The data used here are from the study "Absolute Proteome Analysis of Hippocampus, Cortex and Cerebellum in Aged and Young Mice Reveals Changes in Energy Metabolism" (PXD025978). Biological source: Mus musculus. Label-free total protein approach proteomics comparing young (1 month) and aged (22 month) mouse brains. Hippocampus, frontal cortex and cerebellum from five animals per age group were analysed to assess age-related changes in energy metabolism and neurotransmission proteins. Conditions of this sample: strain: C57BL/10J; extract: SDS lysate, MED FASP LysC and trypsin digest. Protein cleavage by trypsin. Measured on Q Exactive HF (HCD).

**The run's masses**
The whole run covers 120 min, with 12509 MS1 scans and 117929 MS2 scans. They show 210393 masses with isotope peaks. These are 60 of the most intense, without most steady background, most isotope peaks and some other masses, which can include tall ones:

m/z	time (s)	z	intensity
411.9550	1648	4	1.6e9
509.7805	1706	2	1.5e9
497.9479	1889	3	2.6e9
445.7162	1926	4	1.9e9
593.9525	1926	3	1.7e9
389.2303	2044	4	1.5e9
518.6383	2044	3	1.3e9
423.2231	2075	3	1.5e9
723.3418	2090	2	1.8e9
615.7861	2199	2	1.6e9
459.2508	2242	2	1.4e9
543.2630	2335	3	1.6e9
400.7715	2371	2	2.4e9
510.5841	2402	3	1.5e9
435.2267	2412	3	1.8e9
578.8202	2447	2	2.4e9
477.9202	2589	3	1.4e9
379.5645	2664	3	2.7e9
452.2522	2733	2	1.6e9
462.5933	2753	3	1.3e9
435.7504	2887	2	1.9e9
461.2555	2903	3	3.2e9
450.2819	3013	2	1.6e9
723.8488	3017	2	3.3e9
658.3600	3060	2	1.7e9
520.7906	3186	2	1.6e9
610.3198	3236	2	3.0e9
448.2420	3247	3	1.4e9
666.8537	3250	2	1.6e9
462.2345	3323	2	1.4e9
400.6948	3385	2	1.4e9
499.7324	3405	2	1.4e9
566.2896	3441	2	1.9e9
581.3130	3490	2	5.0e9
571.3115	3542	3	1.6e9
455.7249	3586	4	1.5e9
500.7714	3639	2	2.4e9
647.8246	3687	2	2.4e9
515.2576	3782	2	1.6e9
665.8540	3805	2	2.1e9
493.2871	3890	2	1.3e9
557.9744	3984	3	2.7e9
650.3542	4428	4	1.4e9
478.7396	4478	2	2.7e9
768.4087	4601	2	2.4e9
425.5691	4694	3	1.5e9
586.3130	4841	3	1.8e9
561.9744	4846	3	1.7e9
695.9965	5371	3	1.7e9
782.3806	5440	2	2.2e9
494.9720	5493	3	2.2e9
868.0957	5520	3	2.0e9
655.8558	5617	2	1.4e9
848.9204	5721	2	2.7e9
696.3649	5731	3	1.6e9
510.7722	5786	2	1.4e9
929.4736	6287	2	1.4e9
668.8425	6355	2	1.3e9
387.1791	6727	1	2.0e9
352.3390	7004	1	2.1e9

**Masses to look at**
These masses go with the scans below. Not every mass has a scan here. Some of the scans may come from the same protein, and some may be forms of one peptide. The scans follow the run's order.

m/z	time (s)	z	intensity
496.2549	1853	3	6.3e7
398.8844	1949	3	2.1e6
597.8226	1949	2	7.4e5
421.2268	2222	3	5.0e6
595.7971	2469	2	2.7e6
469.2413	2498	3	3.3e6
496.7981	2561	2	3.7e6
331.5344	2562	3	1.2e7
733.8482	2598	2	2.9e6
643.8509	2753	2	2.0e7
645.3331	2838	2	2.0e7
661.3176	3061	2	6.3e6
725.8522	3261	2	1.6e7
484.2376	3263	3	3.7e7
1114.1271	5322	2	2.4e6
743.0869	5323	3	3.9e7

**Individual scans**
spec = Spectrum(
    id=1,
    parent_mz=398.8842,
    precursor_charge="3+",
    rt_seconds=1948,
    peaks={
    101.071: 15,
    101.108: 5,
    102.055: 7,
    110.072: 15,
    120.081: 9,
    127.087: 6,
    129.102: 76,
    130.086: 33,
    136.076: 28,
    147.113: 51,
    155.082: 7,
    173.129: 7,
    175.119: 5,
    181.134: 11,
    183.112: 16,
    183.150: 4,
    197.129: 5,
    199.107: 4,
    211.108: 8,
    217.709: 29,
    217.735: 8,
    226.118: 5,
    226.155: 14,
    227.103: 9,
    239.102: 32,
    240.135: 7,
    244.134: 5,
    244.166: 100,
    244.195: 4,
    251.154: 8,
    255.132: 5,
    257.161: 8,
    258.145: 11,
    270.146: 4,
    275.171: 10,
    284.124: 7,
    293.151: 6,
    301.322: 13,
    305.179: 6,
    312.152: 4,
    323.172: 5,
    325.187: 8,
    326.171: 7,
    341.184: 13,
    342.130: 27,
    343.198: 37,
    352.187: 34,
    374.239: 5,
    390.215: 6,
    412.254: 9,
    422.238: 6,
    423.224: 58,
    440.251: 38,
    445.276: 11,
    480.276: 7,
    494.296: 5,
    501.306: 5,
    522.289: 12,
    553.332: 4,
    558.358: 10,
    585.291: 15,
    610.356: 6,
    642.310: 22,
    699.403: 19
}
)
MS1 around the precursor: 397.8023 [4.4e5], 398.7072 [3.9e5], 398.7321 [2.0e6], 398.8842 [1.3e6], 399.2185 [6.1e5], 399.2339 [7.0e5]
Hits:
  KDVPLGPEDPK - 99%
Source protein: Neurofascin (Nfasc, Q810U3)
Matched peaks: 244.166 is y2, 129.102 is y1-H2O, 423.224 is b4-NH3, 147.113 is y1, 440.251 is b4, 343.198 is b3, 130.086 is y1-NH3, 342.130 is internal-PED, 642.310 is y6, 585.291 is y5, 226.155 is y2-H2O, 341.184 is y3-H2O, 412.254 is a4, 227.103 is b2-NH3, 325.187 is b3-H2O, 326.171 is b3-NH3, 155.082 is internal-GP, 102.055 is E immonium, 284.124 is internal-GPE, 293.151 is y5 2+, 127.087 is internal-GP-CO, 610.356 is b6, 422.238 is b4-H2O, 197.129 is internal-VP, 101.108 is a1, 226.118 is b2-H2O, 553.332 is b5

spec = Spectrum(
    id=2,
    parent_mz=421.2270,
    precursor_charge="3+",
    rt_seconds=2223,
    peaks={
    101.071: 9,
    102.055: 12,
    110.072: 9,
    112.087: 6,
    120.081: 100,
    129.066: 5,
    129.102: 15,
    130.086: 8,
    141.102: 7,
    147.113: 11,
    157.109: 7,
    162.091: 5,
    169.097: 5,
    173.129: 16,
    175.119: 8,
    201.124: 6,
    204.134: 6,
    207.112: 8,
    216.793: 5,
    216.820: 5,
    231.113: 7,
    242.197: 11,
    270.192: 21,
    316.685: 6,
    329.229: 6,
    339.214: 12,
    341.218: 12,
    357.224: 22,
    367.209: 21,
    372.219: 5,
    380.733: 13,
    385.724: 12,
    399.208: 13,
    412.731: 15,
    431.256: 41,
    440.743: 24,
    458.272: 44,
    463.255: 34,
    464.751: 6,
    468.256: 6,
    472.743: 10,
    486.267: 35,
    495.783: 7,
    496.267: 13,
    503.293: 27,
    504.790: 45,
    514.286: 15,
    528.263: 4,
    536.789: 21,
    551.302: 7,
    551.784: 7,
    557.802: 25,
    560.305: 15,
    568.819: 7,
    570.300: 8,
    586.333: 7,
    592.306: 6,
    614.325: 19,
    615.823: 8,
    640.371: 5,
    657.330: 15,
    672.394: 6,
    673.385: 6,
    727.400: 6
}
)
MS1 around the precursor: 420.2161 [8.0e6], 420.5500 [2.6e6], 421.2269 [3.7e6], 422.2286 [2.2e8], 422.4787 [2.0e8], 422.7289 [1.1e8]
Hits:
  FSVQRADPVSR - 99%
Source protein: Neurofascin (Nfasc, Q810U3)
Matched peaks: 120.081 is F immonium, 458.272 is y4, 557.802 is y10 2+, 514.286 is y9 2+, 101.071 is Q immonium, 207.112 is a2, 175.119 is y1, 157.109 is y1-H2O, 464.751 is y8 2+, 112.087 is R-NH3 immonium

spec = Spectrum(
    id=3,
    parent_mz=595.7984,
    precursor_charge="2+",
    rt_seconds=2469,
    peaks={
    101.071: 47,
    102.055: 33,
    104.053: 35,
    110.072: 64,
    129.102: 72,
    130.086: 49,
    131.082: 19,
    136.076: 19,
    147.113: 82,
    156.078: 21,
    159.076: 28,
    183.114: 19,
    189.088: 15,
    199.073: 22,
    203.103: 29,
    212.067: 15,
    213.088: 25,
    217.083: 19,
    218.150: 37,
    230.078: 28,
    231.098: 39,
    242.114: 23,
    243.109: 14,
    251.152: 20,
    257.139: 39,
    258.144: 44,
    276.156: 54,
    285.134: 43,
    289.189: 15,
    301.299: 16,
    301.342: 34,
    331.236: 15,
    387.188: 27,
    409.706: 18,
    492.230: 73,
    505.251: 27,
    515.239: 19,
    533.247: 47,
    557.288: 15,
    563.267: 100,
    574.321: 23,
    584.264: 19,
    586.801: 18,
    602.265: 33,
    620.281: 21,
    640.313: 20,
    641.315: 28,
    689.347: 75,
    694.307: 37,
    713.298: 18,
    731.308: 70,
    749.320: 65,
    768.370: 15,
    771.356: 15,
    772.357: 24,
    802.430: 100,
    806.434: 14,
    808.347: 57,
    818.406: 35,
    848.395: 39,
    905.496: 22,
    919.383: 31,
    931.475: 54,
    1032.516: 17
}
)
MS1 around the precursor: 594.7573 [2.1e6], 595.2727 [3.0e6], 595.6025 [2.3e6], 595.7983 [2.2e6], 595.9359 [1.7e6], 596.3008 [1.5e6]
Hits:
  ASTELDQDLAK - 99%
Source protein: Neurofascin (Nfasc, Q810U3)
Matched peaks: 802.430 is y7, 147.113 is y1, 689.347 is y6, 129.102 is y1-H2O, 931.475 is y8, 130.086 is y1-NH3, 101.071 is Q immonium, 218.150 is y2, 102.055 is E immonium, 159.076 is b2, 242.114 is b3-H2O, 574.321 is y5, 131.082 is a2, 1032.516 is y9, 557.288 is y5-NH3, 331.236 is y3

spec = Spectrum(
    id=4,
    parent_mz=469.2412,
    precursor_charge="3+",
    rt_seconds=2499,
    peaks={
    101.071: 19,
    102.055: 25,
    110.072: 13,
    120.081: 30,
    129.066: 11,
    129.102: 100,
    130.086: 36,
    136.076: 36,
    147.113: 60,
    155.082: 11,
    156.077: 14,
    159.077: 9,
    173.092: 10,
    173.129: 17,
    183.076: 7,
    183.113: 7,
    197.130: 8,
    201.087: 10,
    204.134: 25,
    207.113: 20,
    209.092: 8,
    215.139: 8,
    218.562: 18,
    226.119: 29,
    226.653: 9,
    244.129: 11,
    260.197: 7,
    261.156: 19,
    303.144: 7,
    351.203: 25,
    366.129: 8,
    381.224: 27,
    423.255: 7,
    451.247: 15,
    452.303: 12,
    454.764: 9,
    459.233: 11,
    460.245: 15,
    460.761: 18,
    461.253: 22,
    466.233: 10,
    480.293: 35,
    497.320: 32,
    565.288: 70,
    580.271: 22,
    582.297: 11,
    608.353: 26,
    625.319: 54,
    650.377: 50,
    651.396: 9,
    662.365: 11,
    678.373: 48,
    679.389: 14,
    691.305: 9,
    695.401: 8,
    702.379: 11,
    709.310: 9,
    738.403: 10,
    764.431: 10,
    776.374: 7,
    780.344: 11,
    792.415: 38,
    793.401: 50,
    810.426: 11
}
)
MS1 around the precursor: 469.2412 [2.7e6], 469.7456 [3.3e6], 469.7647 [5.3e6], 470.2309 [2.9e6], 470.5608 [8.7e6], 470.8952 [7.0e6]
Hits:
  EIRVQAENDFGK - 99%
Source protein: Neurofascin (Nfasc, Q810U3)
Matched peaks: 129.102 is y1-H2O, 147.113 is y1, 130.086 is y1-NH3, 480.293 is b4-H2O, 497.320 is internal-IRVQ, 120.081 is F immonium, 381.224 is b3-H2O, 608.353 is b5-H2O, 102.055 is a1, 204.134 is y2, 351.203 is y3, 580.271 is y5, 101.071 is Q immonium, 679.389 is b6-H2O, 582.297 is y10 2+, 780.344 is y7, 466.233 is y4, 709.310 is y6, 691.305 is y6-H2O, 215.139 is a2

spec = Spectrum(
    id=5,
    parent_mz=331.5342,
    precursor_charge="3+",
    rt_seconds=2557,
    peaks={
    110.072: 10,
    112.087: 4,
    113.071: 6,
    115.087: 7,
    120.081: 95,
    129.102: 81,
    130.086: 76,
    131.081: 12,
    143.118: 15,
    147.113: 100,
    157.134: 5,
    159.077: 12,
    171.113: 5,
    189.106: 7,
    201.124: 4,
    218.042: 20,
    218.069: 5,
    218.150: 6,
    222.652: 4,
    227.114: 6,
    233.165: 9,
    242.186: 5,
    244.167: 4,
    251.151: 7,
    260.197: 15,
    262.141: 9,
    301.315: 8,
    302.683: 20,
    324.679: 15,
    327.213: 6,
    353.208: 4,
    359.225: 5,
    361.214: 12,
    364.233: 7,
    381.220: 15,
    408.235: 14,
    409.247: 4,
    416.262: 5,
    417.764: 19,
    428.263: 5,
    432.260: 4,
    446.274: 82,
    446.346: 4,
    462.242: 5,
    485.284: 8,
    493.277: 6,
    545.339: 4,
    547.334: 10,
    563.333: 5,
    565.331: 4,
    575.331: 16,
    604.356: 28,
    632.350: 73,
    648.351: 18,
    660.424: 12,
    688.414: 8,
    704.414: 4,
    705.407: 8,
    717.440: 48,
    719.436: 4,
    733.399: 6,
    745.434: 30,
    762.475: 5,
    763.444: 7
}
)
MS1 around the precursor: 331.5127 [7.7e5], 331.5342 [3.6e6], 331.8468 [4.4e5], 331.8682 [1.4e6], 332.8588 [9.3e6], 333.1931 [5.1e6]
Hits:
  TGIRTGFLK - 98%
Source protein: Protein phosphatase 1B (Ppm1b, P36993)
Matched peaks: 147.113 is y1, 120.081 is F immonium, 446.274 is y8 2+, 129.102 is y1-H2O, 130.086 is y1-NH3, 417.764 is y7 2+, 260.197 is y2, 143.118 is internal-GI-CO, 131.081 is a2, 159.077 is b2, 705.407 is a7, 733.399 is b7, 327.213 is internal-GIR, 428.263 is b4, 242.186 is y2-H2O, 171.113 is internal-GI, 112.087 is R-NH3 immonium, 409.247 is y7-NH3 2+, 565.331 is y5, 704.414 is y6-NH3, 244.167 is a3

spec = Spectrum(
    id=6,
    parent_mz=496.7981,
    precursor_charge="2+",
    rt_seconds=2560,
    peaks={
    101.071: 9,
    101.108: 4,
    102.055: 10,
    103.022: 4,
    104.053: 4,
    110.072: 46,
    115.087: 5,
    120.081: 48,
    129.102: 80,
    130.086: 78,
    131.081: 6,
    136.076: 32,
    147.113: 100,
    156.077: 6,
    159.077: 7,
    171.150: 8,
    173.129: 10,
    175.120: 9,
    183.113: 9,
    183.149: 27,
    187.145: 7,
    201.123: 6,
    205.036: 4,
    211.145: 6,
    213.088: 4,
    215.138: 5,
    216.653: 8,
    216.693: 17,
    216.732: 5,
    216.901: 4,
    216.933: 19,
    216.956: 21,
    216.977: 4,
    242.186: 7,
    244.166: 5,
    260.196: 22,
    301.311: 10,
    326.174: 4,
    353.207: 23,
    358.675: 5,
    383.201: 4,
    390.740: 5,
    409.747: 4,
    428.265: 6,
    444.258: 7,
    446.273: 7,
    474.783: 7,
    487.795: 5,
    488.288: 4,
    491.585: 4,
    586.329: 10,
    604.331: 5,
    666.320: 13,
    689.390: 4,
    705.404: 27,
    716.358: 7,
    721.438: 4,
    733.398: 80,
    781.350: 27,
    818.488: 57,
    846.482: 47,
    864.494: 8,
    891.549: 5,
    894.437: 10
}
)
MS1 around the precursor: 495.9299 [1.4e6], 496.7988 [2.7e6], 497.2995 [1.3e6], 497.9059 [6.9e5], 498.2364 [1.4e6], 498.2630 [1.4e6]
The same neutral mass as scan 5, at another charge and at about the same time. Recurring here: scan 5's b2, b4, b7, y1, y2 and y8 2+.
Hits:
  TGIRTGFLK - 99%
Source protein: Protein phosphatase 1B (Ppm1b, P36993)
Matched peaks: 147.113 is y1, 129.102 is y1-H2O, 733.398 is b7, 130.086 is y1-NH3, 818.488 is a8, 120.081 is F immonium, 846.482 is b8, 705.404 is a7, 260.196 is y2, 586.329 is b6, 159.077 is b2, 242.186 is y2-H2O, 446.273 is y8 2+, 131.081 is a2, 428.265 is b4, 244.166 is a3, 891.549 is y8, 487.795 is precursor-H2O 2+, 721.438 is y6, 101.108 is K immonium, 488.288 is precursor-NH3 2+

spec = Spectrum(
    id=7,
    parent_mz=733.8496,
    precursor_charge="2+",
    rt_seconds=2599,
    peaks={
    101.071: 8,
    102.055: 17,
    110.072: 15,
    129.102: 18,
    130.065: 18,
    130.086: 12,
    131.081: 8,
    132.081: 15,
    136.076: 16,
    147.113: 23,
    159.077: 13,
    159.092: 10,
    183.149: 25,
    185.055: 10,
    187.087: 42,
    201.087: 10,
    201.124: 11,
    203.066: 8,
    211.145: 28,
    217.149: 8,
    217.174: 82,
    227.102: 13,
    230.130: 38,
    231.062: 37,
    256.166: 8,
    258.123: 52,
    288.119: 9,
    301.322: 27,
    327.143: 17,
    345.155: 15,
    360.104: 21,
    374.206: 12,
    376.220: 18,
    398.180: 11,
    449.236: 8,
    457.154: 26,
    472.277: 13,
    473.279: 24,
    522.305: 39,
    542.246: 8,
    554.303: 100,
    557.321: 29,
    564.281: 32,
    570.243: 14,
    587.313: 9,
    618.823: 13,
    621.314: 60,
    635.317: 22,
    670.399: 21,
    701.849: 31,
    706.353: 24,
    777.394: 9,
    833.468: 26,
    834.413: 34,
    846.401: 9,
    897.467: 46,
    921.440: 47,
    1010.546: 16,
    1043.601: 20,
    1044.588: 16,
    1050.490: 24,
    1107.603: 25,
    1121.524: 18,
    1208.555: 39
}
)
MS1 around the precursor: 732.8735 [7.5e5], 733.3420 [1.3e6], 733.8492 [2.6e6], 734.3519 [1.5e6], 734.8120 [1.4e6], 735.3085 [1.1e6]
Hits:
  DDEPLYIGNRM[Oxidation]K - 99%
Source protein: Neurofascin (Nfasc, Q810U3)
Matched peaks: 554.303 is y9 2+, 621.314 is y5, 897.467 is y7, 522.305 is y9-CH4SO 2+, 231.062 is b2, 701.849 is precursor-CH4SO 2+, 457.154 is b4, 833.468 is y7-CH4SO, 1107.603 is y9, 147.113 is y1, 360.104 is b3, 670.399 is y6-CH4SO, 1043.601 is y9-CH4SO, 129.102 is y1-H2O, 102.055 is E immonium, 1010.546 is y8, 136.076 is Y immonium, 570.243 is b5, 618.823 is y10 2+, 374.206 is internal-PLY, 130.086 is y1-NH3, 846.401 is b7, 203.066 is a2, 542.246 is a5, 449.236 is y7 2+

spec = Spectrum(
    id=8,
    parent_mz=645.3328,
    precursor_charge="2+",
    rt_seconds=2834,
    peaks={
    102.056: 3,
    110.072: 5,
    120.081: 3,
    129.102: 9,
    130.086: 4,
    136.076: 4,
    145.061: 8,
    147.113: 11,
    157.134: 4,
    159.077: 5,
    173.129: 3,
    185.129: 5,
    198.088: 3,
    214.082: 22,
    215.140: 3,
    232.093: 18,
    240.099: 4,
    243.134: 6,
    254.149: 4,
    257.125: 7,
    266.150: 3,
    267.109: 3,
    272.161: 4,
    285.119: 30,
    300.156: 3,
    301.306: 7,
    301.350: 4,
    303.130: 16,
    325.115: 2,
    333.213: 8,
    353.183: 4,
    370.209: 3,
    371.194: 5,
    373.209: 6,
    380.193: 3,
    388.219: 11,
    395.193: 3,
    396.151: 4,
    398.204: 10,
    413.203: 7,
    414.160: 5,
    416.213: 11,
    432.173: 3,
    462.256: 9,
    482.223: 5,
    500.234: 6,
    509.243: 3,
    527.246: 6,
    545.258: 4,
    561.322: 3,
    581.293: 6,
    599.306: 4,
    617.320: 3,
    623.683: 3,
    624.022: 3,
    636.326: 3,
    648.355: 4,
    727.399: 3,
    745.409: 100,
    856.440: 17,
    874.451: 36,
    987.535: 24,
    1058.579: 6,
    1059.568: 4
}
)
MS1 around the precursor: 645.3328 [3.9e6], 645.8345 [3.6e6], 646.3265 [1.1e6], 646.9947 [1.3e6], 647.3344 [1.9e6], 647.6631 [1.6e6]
Hits:
  SGSALEPSVESVK - 99%
Source protein: Protein phosphatase 1B (Ppm1b, P36993)
Matched peaks: 745.409 is y7, 874.451 is y8, 285.119 is b4-H2O, 987.535 is y9, 214.082 is b3-H2O, 232.093 is b3, 856.440 is y8-H2O, 303.130 is b4, 416.213 is b5, 388.219 is a5, 147.113 is y1, 398.204 is b5-H2O, 462.256 is y4, 129.102 is y1-H2O, 145.061 is b2, 333.213 is y3, 413.203 is internal-EPSV, 373.209 is y7 2+, 527.246 is b6-H2O, 1058.579 is y10, 243.134 is internal-LE, 500.234 is internal-PSVES, 159.077 is internal-SA, 185.129 is internal-AL, 254.149 is internal-SAL-H2O, 130.086 is y1-NH3, 272.161 is internal-SAL, 157.134 is internal-AL-CO, 545.258 is b6, 599.306 is internal-PSVESV, 648.355 is y6, 561.322 is y5, 215.140 is internal-LE-CO, 102.056 is E immonium, 727.399 is y7-H2O, 636.326 is precursor-H2O 2+

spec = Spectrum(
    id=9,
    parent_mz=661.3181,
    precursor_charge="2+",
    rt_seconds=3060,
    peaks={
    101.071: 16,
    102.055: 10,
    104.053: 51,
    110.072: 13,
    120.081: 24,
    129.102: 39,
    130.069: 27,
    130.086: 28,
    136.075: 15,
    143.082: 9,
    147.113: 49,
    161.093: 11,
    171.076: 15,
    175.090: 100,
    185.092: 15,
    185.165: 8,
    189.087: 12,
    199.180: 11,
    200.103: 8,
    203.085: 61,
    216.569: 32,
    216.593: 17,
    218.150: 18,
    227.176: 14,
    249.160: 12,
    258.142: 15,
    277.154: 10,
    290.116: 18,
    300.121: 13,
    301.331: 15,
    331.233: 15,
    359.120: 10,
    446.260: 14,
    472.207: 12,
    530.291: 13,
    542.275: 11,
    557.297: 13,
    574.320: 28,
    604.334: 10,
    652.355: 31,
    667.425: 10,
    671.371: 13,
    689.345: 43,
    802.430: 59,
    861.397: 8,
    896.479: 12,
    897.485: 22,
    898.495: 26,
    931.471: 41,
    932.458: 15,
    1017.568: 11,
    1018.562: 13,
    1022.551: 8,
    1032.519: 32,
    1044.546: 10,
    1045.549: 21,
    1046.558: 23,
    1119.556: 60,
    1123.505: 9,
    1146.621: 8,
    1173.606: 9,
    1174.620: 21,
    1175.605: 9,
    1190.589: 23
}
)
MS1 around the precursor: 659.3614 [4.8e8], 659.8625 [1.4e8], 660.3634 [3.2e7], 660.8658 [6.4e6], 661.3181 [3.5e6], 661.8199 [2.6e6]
Against scan 3, the neutral mass is about 131.04 Da heavier. Recurring here: scan 3's y1, y2, y3, y5, y6, y7, y8 and y9. Shifted by that mass: that scan's b2 to 290.116 (b3 here).
Hits:
  MASTELDQDLAK - 99%
Source protein: Neurofascin (Nfasc, Q810U3)
Matched peaks: 175.090 is a2, 203.085 is b2, 1119.556 is y10, 802.430 is y7, 104.053 is M immonium, 147.113 is y1, 689.345 is y6, 931.471 is y8, 129.102 is y1-H2O, 1032.519 is y9, 130.086 is y1-NH3, 574.320 is y5, 1190.589 is y11, 218.150 is y2, 290.116 is b3, 101.071 is Q immonium, 171.076 is internal-ST-H2O, 331.233 is y3, 446.260 is y4, 557.297 is y5-NH3, 472.207 is internal-LDQD, 189.087 is internal-ST, 161.093 is internal-ST-CO, 102.055 is E immonium, 359.120 is internal-DQD

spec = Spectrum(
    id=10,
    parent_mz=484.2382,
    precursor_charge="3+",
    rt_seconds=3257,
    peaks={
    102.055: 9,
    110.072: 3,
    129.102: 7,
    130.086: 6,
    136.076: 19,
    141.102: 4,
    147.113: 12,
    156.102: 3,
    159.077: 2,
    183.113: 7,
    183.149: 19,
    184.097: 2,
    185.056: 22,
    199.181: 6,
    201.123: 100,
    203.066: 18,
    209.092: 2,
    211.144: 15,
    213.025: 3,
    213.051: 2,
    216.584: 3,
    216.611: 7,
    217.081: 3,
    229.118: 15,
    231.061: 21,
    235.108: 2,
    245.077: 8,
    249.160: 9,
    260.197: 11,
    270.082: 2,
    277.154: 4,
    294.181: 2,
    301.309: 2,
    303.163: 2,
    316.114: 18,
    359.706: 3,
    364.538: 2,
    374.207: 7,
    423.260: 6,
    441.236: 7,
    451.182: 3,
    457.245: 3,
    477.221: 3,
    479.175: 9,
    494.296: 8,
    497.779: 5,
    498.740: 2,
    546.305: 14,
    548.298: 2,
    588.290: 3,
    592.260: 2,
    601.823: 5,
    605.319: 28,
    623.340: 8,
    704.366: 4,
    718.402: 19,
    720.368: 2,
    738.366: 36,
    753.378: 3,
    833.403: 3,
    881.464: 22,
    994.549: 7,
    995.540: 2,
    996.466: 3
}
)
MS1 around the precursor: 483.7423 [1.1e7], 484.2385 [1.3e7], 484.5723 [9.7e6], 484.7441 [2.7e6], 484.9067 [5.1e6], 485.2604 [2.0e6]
Against scan 7, the neutral mass is about 15.99 Da lighter. The peaks in common include that scan's b2 and y1. Shifted by that mass, divided by the ion's charge: scan 7's y5 to 605.319, y7 to 881.464, y7 2+ to 441.236, y8 to 994.549, y9 2+ to 546.305.
Hits:
  DDEPLYIGNRMK - 99%
Source protein: Neurofascin (Nfasc, Q810U3)
Matched peaks: 605.319 is y5, 881.464 is y7, 231.061 is b2, 136.076 is Y immonium, 718.402 is y6, 203.066 is a2, 546.305 is y9 2+, 147.113 is y1, 102.055 is E immonium, 129.102 is y1-H2O, 374.207 is internal-PLY, 441.236 is y7 2+, 994.549 is y8, 130.086 is y1-NH3, 497.779 is y8 2+, 601.823 is y10-H2O 2+, 588.290 is y5-NH3, 359.706 is y6 2+, 213.051 is b2-H2O, 548.298 is y4, 303.163 is y5 2+, 364.538 is y9 3+

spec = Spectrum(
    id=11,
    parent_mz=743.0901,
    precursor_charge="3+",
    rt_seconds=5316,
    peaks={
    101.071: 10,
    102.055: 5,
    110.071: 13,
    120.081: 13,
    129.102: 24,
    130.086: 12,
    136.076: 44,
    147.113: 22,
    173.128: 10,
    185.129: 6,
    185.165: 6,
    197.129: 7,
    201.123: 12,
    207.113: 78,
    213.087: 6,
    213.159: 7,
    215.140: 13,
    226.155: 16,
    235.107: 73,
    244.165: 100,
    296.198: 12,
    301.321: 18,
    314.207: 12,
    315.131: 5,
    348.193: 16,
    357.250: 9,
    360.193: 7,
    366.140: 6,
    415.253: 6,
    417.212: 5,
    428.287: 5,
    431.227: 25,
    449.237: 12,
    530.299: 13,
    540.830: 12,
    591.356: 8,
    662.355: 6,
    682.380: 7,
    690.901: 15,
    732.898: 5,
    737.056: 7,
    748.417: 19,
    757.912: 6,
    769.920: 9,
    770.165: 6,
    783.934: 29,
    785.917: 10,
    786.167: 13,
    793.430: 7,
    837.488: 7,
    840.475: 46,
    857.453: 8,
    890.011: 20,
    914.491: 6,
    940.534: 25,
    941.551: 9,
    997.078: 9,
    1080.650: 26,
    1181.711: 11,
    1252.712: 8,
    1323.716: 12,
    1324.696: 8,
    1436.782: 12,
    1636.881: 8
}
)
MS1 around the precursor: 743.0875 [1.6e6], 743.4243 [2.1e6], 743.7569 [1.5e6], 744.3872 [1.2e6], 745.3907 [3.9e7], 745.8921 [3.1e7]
Hits:
  AYLTVLADQATPTNRLAALPK - 90%
Source protein: Neurofascin (Nfasc, Q810U3)
Matched peaks: 244.165 is y2, 207.113 is a2, 235.107 is b2, 840.475 is y16 2+, 136.076 is Y immonium, 783.934 is y15 2+, 1080.650 is y10, 940.534 is y18 2+, 431.227 is b4-H2O, 129.102 is y1-H2O, 147.113 is y1, 890.011 is y17 2+, 748.417 is y14 2+, 226.155 is y2-H2O, 348.193 is b3, 690.901 is y13 2+, 530.299 is b5-H2O, 215.140 is internal-LT, 201.123 is internal-TV, 314.207 is internal-LTV, 296.198 is internal-LTV-H2O, 449.237 is b4, 130.086 is y1-NH3, 540.830 is y10 2+, 1181.711 is y11, 101.071 is Q immonium, 173.128 is internal-TV-CO, 997.078 is y19 2+, 357.250 is y3, 591.356 is y11 2+, 197.129 is internal-LT-H2O, 213.159 is internal-VL, 185.165 is internal-VL-CO, 185.129 is internal-LA, 315.131 is internal-ADQ, 428.287 is y4

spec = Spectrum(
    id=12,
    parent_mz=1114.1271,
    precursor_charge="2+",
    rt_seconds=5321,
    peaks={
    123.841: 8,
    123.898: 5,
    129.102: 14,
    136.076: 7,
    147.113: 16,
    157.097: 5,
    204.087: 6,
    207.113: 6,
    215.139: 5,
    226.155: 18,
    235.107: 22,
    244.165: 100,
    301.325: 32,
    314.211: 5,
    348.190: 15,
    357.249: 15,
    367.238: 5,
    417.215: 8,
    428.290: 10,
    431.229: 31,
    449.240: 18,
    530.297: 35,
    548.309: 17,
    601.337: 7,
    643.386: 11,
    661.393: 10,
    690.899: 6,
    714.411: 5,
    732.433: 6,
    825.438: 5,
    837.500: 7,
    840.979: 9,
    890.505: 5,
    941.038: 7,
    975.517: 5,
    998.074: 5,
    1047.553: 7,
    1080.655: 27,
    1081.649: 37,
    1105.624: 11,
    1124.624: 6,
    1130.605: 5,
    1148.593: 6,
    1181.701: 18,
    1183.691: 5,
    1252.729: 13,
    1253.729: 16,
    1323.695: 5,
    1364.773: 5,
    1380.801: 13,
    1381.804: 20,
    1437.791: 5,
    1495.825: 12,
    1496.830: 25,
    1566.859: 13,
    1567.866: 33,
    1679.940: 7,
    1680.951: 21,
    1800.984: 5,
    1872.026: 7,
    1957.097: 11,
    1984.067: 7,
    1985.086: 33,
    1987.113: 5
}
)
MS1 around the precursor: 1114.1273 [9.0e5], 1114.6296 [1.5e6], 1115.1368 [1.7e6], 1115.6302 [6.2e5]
The same neutral mass as scan 11, in a different charge state and at about the same time. Shared peaks include scan 11's b4, y1, y2, y3, y4, y10, y11 and y13 2+.
Hits:
  AYLTVLADQATPTNRLAALPK - 99%
Source protein: Neurofascin (Nfasc, Q810U3)
Matched peaks: 244.165 is y2, 530.297 is b5-H2O, 431.229 is b4-H2O, 1080.655 is y10, 235.107 is b2, 1381.804 is y13 13C, 449.240 is b4, 1181.701 is y11, 226.155 is y2-H2O, 548.309 is b5, 1253.729 is y12 13C, 147.113 is y1, 357.249 is y3, 348.190 is b3, 129.102 is y1-H2O, 1566.859 is y15, 1252.729 is y12, 1380.801 is y13, 1495.825 is y14, 643.386 is b6-H2O, 1105.624 is precursor-NH3 2+, 428.290 is y4, 661.393 is b6, 1679.940 is y16, 136.076 is Y immonium, 1984.067 is b19, 690.899 is y13 2+, 207.113 is a2, 732.433 is b7, 975.517 is b9, 215.139 is internal-LT, 714.411 is b7-H2O

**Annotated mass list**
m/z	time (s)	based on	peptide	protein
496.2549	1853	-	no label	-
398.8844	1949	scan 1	KDVPLGPEDPK	Nfasc
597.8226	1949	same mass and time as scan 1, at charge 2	KDVPLGPEDPK	Nfasc
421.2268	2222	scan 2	FSVQRADPVSR	Nfasc
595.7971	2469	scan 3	ASTELDQDLAK	Nfasc
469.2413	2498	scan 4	EIRVQAENDFGK	Nfasc
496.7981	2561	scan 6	TGIRTGFLK	Ppm1b
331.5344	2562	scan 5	TGIRTGFLK	Ppm1b
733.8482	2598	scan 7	DDEPLYIGNRM[Oxidation]K	Nfasc
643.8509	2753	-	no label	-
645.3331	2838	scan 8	SGSALEPSVESVK	Ppm1b
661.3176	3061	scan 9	MASTELDQDLAK	Nfasc
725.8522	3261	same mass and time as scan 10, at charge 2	DDEPLYIGNRMK	Nfasc
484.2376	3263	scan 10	DDEPLYIGNRMK	Nfasc
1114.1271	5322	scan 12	AYLTVLADQATPTNRLAALPK	Nfasc
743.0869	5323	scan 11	AYLTVLADQATPTNRLAALPK	Nfasc

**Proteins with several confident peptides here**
- Scans 1, 2, 3, 4, 7, 9, 10, 11 and 12: 7 peptides of Neurofascin (Nfasc, Q810U3). These scans cover residues 560-571, 593-625, 798-809, 885-895 and 1145-1155 of its 1240 residues.
- Scans 5, 6 and 8: 2 peptides of Protein phosphatase 1B (Ppm1b, P36993). These scans cover residues 91-112 of its 390 residues.